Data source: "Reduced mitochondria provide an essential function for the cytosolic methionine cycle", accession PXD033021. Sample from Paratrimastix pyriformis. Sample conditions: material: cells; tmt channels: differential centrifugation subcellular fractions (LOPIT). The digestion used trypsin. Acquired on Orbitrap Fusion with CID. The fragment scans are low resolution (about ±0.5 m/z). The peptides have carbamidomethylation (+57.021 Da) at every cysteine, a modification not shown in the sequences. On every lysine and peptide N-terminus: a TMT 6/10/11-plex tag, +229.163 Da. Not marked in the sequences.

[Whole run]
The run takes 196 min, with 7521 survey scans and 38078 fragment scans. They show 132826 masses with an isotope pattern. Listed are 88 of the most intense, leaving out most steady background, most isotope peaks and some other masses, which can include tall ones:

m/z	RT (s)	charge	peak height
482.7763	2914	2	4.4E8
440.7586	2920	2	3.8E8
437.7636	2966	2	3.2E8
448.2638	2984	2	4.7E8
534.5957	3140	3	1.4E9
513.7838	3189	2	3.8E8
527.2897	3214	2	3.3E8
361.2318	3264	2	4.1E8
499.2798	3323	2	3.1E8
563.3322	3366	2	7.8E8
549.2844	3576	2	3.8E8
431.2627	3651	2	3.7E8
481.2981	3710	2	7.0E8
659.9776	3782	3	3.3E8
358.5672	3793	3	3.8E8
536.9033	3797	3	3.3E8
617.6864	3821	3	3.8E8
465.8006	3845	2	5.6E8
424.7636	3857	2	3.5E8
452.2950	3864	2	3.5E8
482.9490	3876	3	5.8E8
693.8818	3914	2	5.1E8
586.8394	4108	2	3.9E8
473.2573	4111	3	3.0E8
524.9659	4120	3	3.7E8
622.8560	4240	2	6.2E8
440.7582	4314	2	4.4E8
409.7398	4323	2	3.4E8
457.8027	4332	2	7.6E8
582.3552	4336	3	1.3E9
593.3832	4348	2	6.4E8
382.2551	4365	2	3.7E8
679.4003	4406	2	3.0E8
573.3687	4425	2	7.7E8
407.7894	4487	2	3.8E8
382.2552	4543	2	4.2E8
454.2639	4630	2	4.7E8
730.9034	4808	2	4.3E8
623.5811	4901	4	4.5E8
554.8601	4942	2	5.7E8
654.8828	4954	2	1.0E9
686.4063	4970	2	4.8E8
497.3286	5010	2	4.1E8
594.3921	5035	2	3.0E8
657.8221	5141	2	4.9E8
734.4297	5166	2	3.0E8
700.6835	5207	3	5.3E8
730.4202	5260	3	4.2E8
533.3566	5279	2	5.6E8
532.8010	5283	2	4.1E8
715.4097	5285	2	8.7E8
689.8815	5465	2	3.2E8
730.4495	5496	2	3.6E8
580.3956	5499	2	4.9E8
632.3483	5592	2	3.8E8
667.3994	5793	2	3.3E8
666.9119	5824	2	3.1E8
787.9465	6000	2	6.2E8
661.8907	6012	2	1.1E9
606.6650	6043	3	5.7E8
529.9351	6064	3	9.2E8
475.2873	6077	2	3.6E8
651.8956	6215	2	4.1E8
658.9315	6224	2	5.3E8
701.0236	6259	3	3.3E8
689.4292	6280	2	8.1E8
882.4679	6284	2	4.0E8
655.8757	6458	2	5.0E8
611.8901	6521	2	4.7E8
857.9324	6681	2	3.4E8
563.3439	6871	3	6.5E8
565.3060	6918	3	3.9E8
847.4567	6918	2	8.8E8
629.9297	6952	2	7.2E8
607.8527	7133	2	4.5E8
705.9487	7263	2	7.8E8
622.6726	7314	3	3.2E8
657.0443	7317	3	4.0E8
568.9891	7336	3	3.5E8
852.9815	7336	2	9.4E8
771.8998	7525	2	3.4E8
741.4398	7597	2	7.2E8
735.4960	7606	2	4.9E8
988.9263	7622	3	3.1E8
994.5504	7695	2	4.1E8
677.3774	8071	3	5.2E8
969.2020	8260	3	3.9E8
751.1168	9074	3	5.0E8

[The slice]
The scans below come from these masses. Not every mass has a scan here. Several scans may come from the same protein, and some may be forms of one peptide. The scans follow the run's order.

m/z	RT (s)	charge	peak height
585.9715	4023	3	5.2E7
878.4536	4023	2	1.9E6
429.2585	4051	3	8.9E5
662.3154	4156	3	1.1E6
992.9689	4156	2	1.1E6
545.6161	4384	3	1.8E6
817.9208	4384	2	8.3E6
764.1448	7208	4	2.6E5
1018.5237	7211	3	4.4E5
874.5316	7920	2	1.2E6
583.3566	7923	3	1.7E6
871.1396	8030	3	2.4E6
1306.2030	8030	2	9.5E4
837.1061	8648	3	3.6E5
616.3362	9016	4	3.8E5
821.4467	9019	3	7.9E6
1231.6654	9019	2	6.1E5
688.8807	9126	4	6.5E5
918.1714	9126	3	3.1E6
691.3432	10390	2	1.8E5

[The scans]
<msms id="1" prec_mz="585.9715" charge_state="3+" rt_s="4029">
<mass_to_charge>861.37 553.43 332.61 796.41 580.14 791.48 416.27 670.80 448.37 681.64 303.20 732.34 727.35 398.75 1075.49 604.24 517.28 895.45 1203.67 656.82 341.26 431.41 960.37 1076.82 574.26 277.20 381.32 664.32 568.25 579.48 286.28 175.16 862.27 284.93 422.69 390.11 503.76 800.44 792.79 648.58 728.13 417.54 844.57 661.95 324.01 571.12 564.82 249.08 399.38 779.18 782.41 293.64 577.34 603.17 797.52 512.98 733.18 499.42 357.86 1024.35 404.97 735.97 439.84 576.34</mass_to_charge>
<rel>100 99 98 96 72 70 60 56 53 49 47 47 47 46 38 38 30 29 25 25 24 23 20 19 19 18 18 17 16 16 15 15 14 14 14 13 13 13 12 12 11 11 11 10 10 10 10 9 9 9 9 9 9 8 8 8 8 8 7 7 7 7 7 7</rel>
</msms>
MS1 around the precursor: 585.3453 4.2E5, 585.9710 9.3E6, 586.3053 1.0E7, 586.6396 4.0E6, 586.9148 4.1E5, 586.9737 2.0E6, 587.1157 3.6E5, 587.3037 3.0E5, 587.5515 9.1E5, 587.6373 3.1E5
What each peak is: y1 = 175.16 | y2 = 303.20 | y4 = 553.43 | y4++ = 277.20 | y5++ = 341.26 | y6 = 796.41 | y6++ = 398.75 | y7 = 895.45 | y7++ = 448.37 | y8 = 1024.35 | y8++ = 512.98 | b2 = 517.28 | b3 = 604.24 | b4 = 732.34 | b5 = 861.37 | b5++ = 431.41 | b6 = 960.37 | b7 = 1075.49 | b8 = 1203.67 | b10++ = 727.35 | b11++ = 791.48 | y5-NH3 = 664.32 | y8-H2O++ = 503.76 | b2-H2O = 499.42 | b11-H2O++ = 782.41 | a3 = 576.34 | y3 or b1 = 416.27 | b9-H2O++ or y11-H2O++ = 661.95 | y11++ or b9++ = 670.80 | precursor-H2O+++ = 580.14 | b4 isotope = 733.18 | y6 isotope = 797.52 | b5 isotope = 862.27
Candidate: WTSQEVDQHLQR
Conf.: 0.99
Next best: nothing close

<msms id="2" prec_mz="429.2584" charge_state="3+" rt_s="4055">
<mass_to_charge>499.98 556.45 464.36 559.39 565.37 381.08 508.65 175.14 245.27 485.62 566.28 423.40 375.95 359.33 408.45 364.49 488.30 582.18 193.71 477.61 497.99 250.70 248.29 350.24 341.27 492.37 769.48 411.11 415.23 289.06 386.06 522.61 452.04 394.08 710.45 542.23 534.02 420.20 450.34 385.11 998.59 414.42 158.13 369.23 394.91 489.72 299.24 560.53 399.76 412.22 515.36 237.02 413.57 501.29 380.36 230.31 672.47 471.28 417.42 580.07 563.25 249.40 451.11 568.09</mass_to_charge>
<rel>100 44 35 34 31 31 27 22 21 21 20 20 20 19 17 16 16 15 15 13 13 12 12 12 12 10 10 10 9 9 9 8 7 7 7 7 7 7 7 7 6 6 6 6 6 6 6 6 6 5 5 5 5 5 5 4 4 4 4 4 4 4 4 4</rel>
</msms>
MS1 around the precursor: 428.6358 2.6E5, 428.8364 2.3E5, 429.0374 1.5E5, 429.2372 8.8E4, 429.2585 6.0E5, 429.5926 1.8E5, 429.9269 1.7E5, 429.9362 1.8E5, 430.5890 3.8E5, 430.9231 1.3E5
What each peak is: y1 = 175.14 | y3 = 359.33 | y4 = 488.30 | y5 = 559.39 | y6 = 672.47 | y7 = 769.48 | b1++ = 193.71 | b4++ = 364.49 | b5++ = 399.76 | b6++ = 464.36 | b7 = 998.59 | b7++ = 499.98 | b8++ = 556.45 | y1-NH3 = 158.13 | y3-H2O = 341.27 | precursor-H2O+++ = 423.40 | y5 isotope = 560.53
Candidate: RMPLAEAIR
Conf.: 0.99
Next best: nothing close

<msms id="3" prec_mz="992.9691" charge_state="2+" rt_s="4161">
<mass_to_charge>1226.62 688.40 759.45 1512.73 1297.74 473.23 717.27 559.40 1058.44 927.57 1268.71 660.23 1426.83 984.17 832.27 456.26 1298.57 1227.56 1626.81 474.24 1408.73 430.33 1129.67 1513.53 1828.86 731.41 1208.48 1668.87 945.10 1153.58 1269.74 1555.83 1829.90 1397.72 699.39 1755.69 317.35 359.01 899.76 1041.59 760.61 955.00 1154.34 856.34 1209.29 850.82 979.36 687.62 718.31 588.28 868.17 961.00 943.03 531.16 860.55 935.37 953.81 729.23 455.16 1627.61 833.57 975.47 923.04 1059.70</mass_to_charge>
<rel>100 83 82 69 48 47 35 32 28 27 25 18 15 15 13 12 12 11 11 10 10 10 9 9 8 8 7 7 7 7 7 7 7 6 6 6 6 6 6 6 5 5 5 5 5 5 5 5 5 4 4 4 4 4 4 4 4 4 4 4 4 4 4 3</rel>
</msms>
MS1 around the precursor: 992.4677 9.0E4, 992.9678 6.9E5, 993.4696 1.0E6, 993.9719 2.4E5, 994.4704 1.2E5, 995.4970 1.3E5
What each peak is: y4 = 473.23 | y5 = 588.28 | y6 = 717.27 | y7 = 832.27 | y9 = 1058.44 | y10 = 1129.67 | y11 = 1226.62 | y12 = 1297.74 | y13 = 1426.83 | y14 = 1555.83 | y15 = 1668.87 | b1 = 317.35 | b2 = 430.33 | b3 = 559.40 | b4 = 688.40 | b5 = 759.45 | b7 = 927.57 | b9 = 1153.58 | b10 = 1268.71 | b11 = 1397.72 | b12 = 1512.73 | b13 = 1626.81 | y4-NH3 = 456.26 | y6-H2O = 699.39 | y9-NH3 = 1041.59 | y11-H2O = 1208.48 | y13-H2O = 1408.73 | a5 = 731.41 | precursor-H2O++ = 984.17 | y4 isotope = 474.24 | y6 isotope = 718.31 | b5 isotope = 760.61 | y11-H2O isotope = 1209.29 | y11 isotope = 1227.56 | b10 isotope = 1269.74 | y12 isotope = 1298.57
Candidate: SLEEAPAPEDEDNPSR
Conf.: 0.99
Next best: nothing close

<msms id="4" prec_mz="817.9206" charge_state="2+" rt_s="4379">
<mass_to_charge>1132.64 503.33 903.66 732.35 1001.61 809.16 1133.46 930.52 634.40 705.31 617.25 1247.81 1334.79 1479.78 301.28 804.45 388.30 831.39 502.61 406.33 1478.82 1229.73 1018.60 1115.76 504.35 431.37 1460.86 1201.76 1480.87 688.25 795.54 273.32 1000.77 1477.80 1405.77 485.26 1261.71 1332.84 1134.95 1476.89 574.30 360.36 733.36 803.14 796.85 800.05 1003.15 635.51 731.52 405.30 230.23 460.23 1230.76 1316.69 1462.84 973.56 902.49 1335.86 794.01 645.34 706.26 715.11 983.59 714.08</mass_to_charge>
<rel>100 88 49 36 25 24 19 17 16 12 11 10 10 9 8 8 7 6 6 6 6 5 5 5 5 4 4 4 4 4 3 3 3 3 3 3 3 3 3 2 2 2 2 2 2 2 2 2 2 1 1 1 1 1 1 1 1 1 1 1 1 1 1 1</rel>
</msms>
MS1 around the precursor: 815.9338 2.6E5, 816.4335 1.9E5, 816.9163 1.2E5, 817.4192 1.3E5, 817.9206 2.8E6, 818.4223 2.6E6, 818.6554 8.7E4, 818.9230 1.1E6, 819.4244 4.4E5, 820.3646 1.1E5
What each peak is: y5 = 634.40 | y6 = 705.31 | y7 = 804.45 | y8 = 903.66 | y9 = 1018.60 | y10 = 1132.64 | y11 = 1247.81 | y12 = 1334.79 | b1 = 301.28 | b2 = 388.30 | b3 = 503.33 | b4 = 617.25 | b5 = 732.35 | b6 = 831.39 | b7 = 930.52 | b8 = 1001.61 | b10 = 1261.71 | b11 = 1332.84 | b12 = 1460.86 | y11-H2O = 1229.73 | y12-H2O = 1316.69 | b3-H2O = 485.26 | b8-H2O = 983.59 | a1 = 273.32 | a2 = 360.36 | precursor-H2O++ = 809.16 | b3 isotope = 504.35 | y5 isotope = 635.51 | y6 isotope = 706.26 | b5 isotope = 733.36 | y10 isotope = 1133.46 | y11-H2O isotope = 1230.76 | y12 isotope = 1335.86
Candidate: ASN(+0.98)NDVVAPYAQR
Conf.: 0.90
Next best: ASNN(+0.98)DVVAPYAQR (prob. 0.10)
Positional isomers that this scan does not fully resolve.

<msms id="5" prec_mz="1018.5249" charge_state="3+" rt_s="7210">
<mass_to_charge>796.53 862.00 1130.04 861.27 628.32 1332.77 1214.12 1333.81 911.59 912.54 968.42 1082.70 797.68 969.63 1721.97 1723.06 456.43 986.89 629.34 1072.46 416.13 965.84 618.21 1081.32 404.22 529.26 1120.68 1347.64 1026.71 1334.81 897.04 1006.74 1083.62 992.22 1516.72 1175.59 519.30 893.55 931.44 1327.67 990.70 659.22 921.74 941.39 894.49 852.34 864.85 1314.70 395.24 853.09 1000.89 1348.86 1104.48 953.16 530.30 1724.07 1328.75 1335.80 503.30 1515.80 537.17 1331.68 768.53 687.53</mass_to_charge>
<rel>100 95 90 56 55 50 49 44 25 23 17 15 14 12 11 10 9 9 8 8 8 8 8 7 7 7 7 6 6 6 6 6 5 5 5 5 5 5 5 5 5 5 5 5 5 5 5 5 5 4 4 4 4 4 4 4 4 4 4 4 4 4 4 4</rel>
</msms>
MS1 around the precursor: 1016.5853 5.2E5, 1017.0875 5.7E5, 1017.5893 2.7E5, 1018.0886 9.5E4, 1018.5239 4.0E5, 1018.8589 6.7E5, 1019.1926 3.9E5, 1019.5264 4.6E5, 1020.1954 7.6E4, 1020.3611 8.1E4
What each peak is: y4 = 404.22 | y5 = 503.30 | y6 = 618.21 | y9 = 911.59 | y9++ = 456.43 | y10 = 968.42 | y12 = 1082.70 | y15 = 1327.67 | y19 = 1721.97 | y19++ = 861.27 | y20++ = 897.04 | y24++ = 1081.32 | y25++ = 1130.04 | b2 = 416.13 | b3 = 529.26 | b4 = 628.32 | b6 = 796.53 | b8 = 990.70 | b12 = 1332.77 | b19++ = 986.89 | b12-H2O = 1314.70 | a6 = 768.53 | b4 isotope = 629.34 | b6 isotope = 797.68 | y12 isotope = 1083.62 | y15 isotope = 1328.75 | b12 isotope = 1333.81 | y19 isotope = 1723.06
Candidate: ADLVPAPPPSSAPPAEGGMGGGPPVDVTAGR
Conf.: 0.99
Next best: nothing close

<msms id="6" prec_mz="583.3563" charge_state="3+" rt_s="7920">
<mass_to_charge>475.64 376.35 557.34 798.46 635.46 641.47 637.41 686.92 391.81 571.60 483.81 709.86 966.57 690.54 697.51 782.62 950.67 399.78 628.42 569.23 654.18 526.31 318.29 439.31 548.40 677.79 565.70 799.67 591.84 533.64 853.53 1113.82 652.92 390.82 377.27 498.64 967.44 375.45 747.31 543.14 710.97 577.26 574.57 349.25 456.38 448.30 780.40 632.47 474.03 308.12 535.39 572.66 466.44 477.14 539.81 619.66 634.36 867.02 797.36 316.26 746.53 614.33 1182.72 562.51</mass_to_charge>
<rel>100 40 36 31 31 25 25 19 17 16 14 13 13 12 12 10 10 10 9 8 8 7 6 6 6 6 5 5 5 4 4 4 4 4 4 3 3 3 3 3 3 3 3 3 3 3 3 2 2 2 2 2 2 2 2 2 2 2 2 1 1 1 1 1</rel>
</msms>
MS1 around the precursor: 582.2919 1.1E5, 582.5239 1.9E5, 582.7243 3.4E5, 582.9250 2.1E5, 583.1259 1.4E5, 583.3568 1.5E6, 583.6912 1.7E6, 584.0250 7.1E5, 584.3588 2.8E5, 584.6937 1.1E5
What each peak is: y1 = 376.35 | y3 = 635.46 | y3++ = 318.29 | y4 = 782.62 | y4++ = 391.81 | y5 = 853.53 | y6 = 950.67 | y7++ = 526.31 | b2 = 456.38 | b4 = 697.51 | b5 = 798.46 | b5++ = 399.78 | b6++ = 448.30 | b7 = 966.57 | b7++ = 483.81 | b8 = 1113.82 | b8++ = 557.34 | b9++ = 637.41 | b10++ = 686.92 | b5-H2O++ = 390.82 | b8-H2O++ = 548.40 | b9-H2O++ = 628.42 | y2 or y6++ = 475.64 | y1 isotope = 377.27 | b7 isotope = 967.44
Candidate: LLIQTPAFCVK
Conf.: 0.99
Next best: nothing close

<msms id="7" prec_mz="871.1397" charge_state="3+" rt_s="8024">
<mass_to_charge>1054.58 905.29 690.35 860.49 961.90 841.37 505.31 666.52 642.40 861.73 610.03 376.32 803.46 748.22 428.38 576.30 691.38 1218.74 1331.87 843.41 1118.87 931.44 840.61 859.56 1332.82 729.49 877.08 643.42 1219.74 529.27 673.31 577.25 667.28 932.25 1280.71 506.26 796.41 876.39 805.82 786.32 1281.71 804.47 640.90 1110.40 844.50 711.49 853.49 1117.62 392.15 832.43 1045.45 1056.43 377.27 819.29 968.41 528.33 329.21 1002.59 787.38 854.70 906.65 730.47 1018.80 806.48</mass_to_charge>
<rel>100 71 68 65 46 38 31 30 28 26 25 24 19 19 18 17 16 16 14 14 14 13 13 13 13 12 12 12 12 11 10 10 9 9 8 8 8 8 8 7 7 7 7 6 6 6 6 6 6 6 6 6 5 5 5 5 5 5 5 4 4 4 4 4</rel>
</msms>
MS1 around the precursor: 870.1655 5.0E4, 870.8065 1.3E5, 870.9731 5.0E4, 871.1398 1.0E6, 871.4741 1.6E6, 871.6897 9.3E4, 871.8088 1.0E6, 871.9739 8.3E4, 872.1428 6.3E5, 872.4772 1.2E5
What each peak is: y1 = 376.32 | y2 = 505.31 | y3 = 576.30 | y4 = 690.35 | y5 = 803.46 | y6 = 860.49 | y7 = 931.44 | y8 = 1002.59 | y9 = 1117.62 | y10 = 1280.71 | y10++ = 640.90 | b1 = 329.21 | b2 = 428.38 | b3 = 529.27 | b4 = 642.40 | b5 = 729.49 | b10 = 1218.74 | b10++ = 610.03 | b11 = 1331.87 | b11++ = 666.52 | b12++ = 748.22 | b14++ = 841.37 | b15++ = 876.39 | b16++ = 905.29 | b17++ = 961.90 | b18++ = 1018.80 | b20++ = 1118.87 | y4-NH3 = 673.31 | y6-NH3 = 843.41 | b5-H2O = 711.49 | b13-H2O++ = 796.41 | y1 isotope = 377.27 | y2 isotope = 506.26 | b4 isotope = 643.42 | y4 isotope = 691.38 | b5 isotope = 730.47 | y5 isotope = 804.47 | y6-NH3 isotope = 844.50 | y7 isotope = 932.25 | b10 isotope = 1219.74 | y10 isotope = 1281.71 | b11 isotope = 1332.82
Candidate: VVTISGPDGYIYDAAGLNAEK
Conf.: 0.99
Next best: nothing close

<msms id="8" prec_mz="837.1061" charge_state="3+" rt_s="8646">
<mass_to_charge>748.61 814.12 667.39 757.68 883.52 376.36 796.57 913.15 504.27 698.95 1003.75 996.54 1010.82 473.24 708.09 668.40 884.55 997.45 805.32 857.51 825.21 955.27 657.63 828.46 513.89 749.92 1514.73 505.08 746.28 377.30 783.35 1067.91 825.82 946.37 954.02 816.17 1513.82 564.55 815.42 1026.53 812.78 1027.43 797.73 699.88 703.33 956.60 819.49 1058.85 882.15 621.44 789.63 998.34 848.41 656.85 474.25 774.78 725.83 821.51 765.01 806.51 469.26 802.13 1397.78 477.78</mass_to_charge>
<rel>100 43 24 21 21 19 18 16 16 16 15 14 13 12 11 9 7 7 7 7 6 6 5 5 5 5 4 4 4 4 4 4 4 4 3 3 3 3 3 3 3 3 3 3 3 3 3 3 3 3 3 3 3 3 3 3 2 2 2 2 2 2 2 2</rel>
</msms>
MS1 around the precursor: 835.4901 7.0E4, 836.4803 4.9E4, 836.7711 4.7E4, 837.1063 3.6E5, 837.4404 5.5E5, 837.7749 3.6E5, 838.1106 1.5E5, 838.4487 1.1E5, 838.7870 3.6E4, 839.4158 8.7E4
What each peak is: y1 = 376.36 | y2 = 504.27 | y3 = 667.39 | y4 = 796.57 | y5 = 883.52 | y6 = 996.54 | b2 = 473.24 | b4 = 783.35 | b7 = 1026.53 | b11++ = 708.09 | b12 = 1513.82 | b12++ = 757.68 | b13++ = 814.12 | b14++ = 857.51 | b16++ = 1003.75 | y16-NH3++ = 1010.82 | b11-H2O++ = 698.95 | b12-H2O++ = 748.61 | b15-H2O++ = 913.15 | y1 isotope = 377.30 | b2 isotope = 474.25 | y2 isotope = 505.08 | y3 isotope = 668.40 | y4 isotope = 797.73 | y6 isotope = 997.45
Candidate: WGYFTAATDATVLSEYQK
Conf.: 0.99
Next best: nothing close

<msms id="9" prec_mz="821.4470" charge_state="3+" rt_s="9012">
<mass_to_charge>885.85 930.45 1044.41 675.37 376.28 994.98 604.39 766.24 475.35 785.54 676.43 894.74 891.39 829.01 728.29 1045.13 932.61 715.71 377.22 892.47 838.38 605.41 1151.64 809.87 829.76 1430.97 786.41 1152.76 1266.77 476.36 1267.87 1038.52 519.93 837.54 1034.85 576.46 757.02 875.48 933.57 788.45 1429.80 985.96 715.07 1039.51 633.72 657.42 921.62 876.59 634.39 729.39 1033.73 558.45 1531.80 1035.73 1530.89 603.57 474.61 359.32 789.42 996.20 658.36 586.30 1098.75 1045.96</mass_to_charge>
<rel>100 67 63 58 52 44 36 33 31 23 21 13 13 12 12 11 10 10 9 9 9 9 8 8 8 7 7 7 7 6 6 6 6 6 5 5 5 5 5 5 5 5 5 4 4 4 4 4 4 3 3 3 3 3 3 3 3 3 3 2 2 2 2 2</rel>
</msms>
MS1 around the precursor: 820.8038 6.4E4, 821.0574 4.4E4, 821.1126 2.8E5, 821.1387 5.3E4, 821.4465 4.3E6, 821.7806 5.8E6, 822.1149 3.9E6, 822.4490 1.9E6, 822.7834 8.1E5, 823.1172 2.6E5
What each peak is: y1 = 376.28 | y2 = 475.35 | y3 = 604.39 | y4 = 675.37 | y5 = 788.45 | y6 = 875.48 | y7 = 932.61 | y8 = 1033.73 | b3 = 558.45 | b5 = 728.29 | b6 = 891.39 | b7 = 1038.52 | b8 = 1151.64 | b9 = 1266.77 | b10 = 1429.80 | b10++ = 715.71 | b11 = 1530.89 | b11++ = 766.24 | b13++ = 838.38 | b14++ = 894.74 | b15++ = 930.45 | b16++ = 994.98 | b17++ = 1044.41 | y3-H2O = 586.30 | y4-H2O = 657.42 | b11-H2O++ = 757.02 | b12-H2O++ = 785.54 | b13-H2O++ = 829.01 | y1 isotope = 377.22 | y2 isotope = 476.36 | y3 isotope = 605.41 | y4 isotope = 676.43 | b5 isotope = 729.39 | y5 isotope = 789.42 | b6 isotope = 892.47 | y7 isotope = 933.57 | b7 isotope = 1039.51 | b8 isotope = 1152.76 | b9 isotope = 1267.87 | b11 isotope = 1531.80
Candidate: EQAGLYFLDYTGSLAEVK
Conf.: 0.99
Next best: nothing close

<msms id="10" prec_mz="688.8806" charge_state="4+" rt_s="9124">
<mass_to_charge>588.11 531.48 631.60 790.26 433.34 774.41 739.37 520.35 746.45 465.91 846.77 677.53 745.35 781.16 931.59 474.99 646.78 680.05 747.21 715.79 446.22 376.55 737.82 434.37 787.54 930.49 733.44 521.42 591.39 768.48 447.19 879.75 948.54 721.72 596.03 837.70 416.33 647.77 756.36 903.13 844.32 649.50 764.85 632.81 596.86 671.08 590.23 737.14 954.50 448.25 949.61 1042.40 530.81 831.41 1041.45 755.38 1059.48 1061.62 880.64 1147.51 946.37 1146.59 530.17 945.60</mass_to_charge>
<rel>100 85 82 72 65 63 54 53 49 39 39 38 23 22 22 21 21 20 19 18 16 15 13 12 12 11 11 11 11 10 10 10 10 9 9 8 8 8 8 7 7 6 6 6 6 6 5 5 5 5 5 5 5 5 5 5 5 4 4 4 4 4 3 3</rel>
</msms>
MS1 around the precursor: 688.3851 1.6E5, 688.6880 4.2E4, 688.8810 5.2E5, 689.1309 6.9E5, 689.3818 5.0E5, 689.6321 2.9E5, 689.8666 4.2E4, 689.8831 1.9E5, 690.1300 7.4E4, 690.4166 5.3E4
What each peak is: y1 = 376.55 | y2 = 433.34 | y3 = 520.35 | y4 = 591.39 | y13++ = 746.45 | y14++ = 790.26 | y15++ = 846.77 | y16++ = 903.13 | b7 = 948.54 | b7++ = 474.99 | b8 = 1061.62 | b8++ = 531.48 | b9++ = 588.11 | b10++ = 631.60 | b11++ = 680.05 | b13++ = 787.54 | b15++ = 879.75 | y2-NH3 = 416.33 | y14-H2O++ = 781.16 | y15-H2O++ = 837.70 | b5-NH3 = 745.35 | b6-H2O = 831.41 | b7-H2O = 930.49 | b7-NH3 = 931.59 | b11-H2O++ = 671.08 | b12-H2O++ = 721.72 | y2 isotope = 434.37 | y3 isotope = 521.42 | b7 isotope = 949.61
Candidate: VANTFSVLLSPTNLAMGESASGK
Conf.: 0.90
Next best: nothing close

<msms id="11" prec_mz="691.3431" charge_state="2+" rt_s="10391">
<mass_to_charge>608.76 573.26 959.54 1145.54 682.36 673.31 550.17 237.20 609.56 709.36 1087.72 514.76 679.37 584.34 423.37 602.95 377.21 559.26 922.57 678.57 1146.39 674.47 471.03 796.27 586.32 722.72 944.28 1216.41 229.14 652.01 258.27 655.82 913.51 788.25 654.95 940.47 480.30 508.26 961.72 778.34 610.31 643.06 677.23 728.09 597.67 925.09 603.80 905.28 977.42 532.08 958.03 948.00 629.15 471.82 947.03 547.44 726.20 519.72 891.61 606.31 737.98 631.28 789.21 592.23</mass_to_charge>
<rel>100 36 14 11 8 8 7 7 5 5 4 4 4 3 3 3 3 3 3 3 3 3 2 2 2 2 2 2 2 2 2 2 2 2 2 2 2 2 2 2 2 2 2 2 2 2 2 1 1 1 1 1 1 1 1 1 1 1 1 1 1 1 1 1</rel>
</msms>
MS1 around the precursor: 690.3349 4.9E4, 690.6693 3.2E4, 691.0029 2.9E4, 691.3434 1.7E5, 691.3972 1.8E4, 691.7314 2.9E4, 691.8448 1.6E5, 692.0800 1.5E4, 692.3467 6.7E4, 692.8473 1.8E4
What each peak is: y2 = 237.20 | y3 = 423.37 | y4 = 586.32 | y5 = 673.31 | b1 = 377.21 | b4 = 709.36 | b6 = 959.54 | b7 = 1145.54 | precursor-H2O++ = 682.36 | y5 isotope = 674.47 | b7 isotope = 1146.39
Candidate: FQGFSYWAF
Conf.: 0.99
Next best: nothing close

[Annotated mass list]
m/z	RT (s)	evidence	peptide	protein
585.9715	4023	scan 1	WTSQEVDQHLQR	a variant or close relative of Glutamate dehydrogenase (A0ABQ8UHX7)
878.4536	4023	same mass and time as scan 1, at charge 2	WTSQEVDQHLQR	a variant or close relative of Glutamate dehydrogenase (A0ABQ8UHX7)
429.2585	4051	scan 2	RMPLAEAIR	Cleavage stimulation factor subunit 3 (A0ABQ8UV28)
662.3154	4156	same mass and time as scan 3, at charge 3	SLEEAPAPEDEDNPSR	Cleavage stimulation factor subunit 3 (A0ABQ8UV28)
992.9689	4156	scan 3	SLEEAPAPEDEDNPSR	Cleavage stimulation factor subunit 3 (A0ABQ8UV28)
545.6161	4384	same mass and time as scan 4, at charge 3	ASN(+0.98)NDVVAPYAQR (site uncertain)	a variant or close relative of Glutamate dehydrogenase (A0ABQ8UHX7)
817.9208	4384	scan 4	ASN(+0.98)NDVVAPYAQR (site uncertain)	a variant or close relative of Glutamate dehydrogenase (A0ABQ8UHX7)
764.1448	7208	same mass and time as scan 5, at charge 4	ADLVPAPPPSSAPPAEGGMGGGPPVDVTAGR	Cleavage stimulation factor subunit 3 (A0ABQ8UV28)
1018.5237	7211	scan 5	ADLVPAPPPSSAPPAEGGMGGGPPVDVTAGR	Cleavage stimulation factor subunit 3 (A0ABQ8UV28)
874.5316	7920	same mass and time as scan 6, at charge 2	LLIQTPAFCVK	Proteasome subunit beta (A0ABQ8UAQ3)
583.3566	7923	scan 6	LLIQTPAFCVK	Proteasome subunit beta (A0ABQ8UAQ3)
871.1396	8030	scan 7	VVTISGPDGYIYDAAGLNAEK	a variant or close relative of Glutamate dehydrogenase (A0ABQ8UHX7)
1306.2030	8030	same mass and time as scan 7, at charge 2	VVTISGPDGYIYDAAGLNAEK	a variant or close relative of Glutamate dehydrogenase (A0ABQ8UHX7)
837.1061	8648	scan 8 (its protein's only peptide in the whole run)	WGYFTAATDATVLSEYQK	Maltase (A0ABQ8UQU4) (rests on one peptide)
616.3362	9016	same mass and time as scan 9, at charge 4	EQAGLYFLDYTGSLAEVK	Proteasome subunit beta (A0ABQ8UAQ3)
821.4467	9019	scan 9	EQAGLYFLDYTGSLAEVK	Proteasome subunit beta (A0ABQ8UAQ3)
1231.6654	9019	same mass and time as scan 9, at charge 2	EQAGLYFLDYTGSLAEVK	Proteasome subunit beta (A0ABQ8UAQ3)
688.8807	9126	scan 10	VANTFSVLLSPTNLAMGESASGK	Dipeptidyl peptidase 1 (A0ABQ8UV17)
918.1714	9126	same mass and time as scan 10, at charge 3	VANTFSVLLSPTNLAMGESASGK	Dipeptidyl peptidase 1 (A0ABQ8UV17)
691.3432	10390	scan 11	FQGFSYWAF	Dipeptidyl peptidase 1 (A0ABQ8UV17)

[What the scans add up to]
- Scans 1, 4 and 7: 3 peptides of Glutamate dehydrogenase (PAPYR_6291, A0ABQ8UHX7) or of its close relatives.
- Scans 2, 3 and 5: 3 peptides of Cleavage stimulation factor subunit 3 (PAPYR_179, A0ABQ8UV28). These scans cover residues 208-216, 763-778 and 840-870 of its 981 residues.
- Scans 6 and 9: 2 peptides of Proteasome subunit beta (PAPYR_10881, A0ABQ8UAQ3). These scans cover residues 109-126 and 169-179 of its 199 residues.
- Scans 10 and 11: 2 peptides of Dipeptidyl peptidase 1 (PAPYR_160, A0ABQ8UV17). These scans cover residues 7-29 and 42-50 of its 492 residues.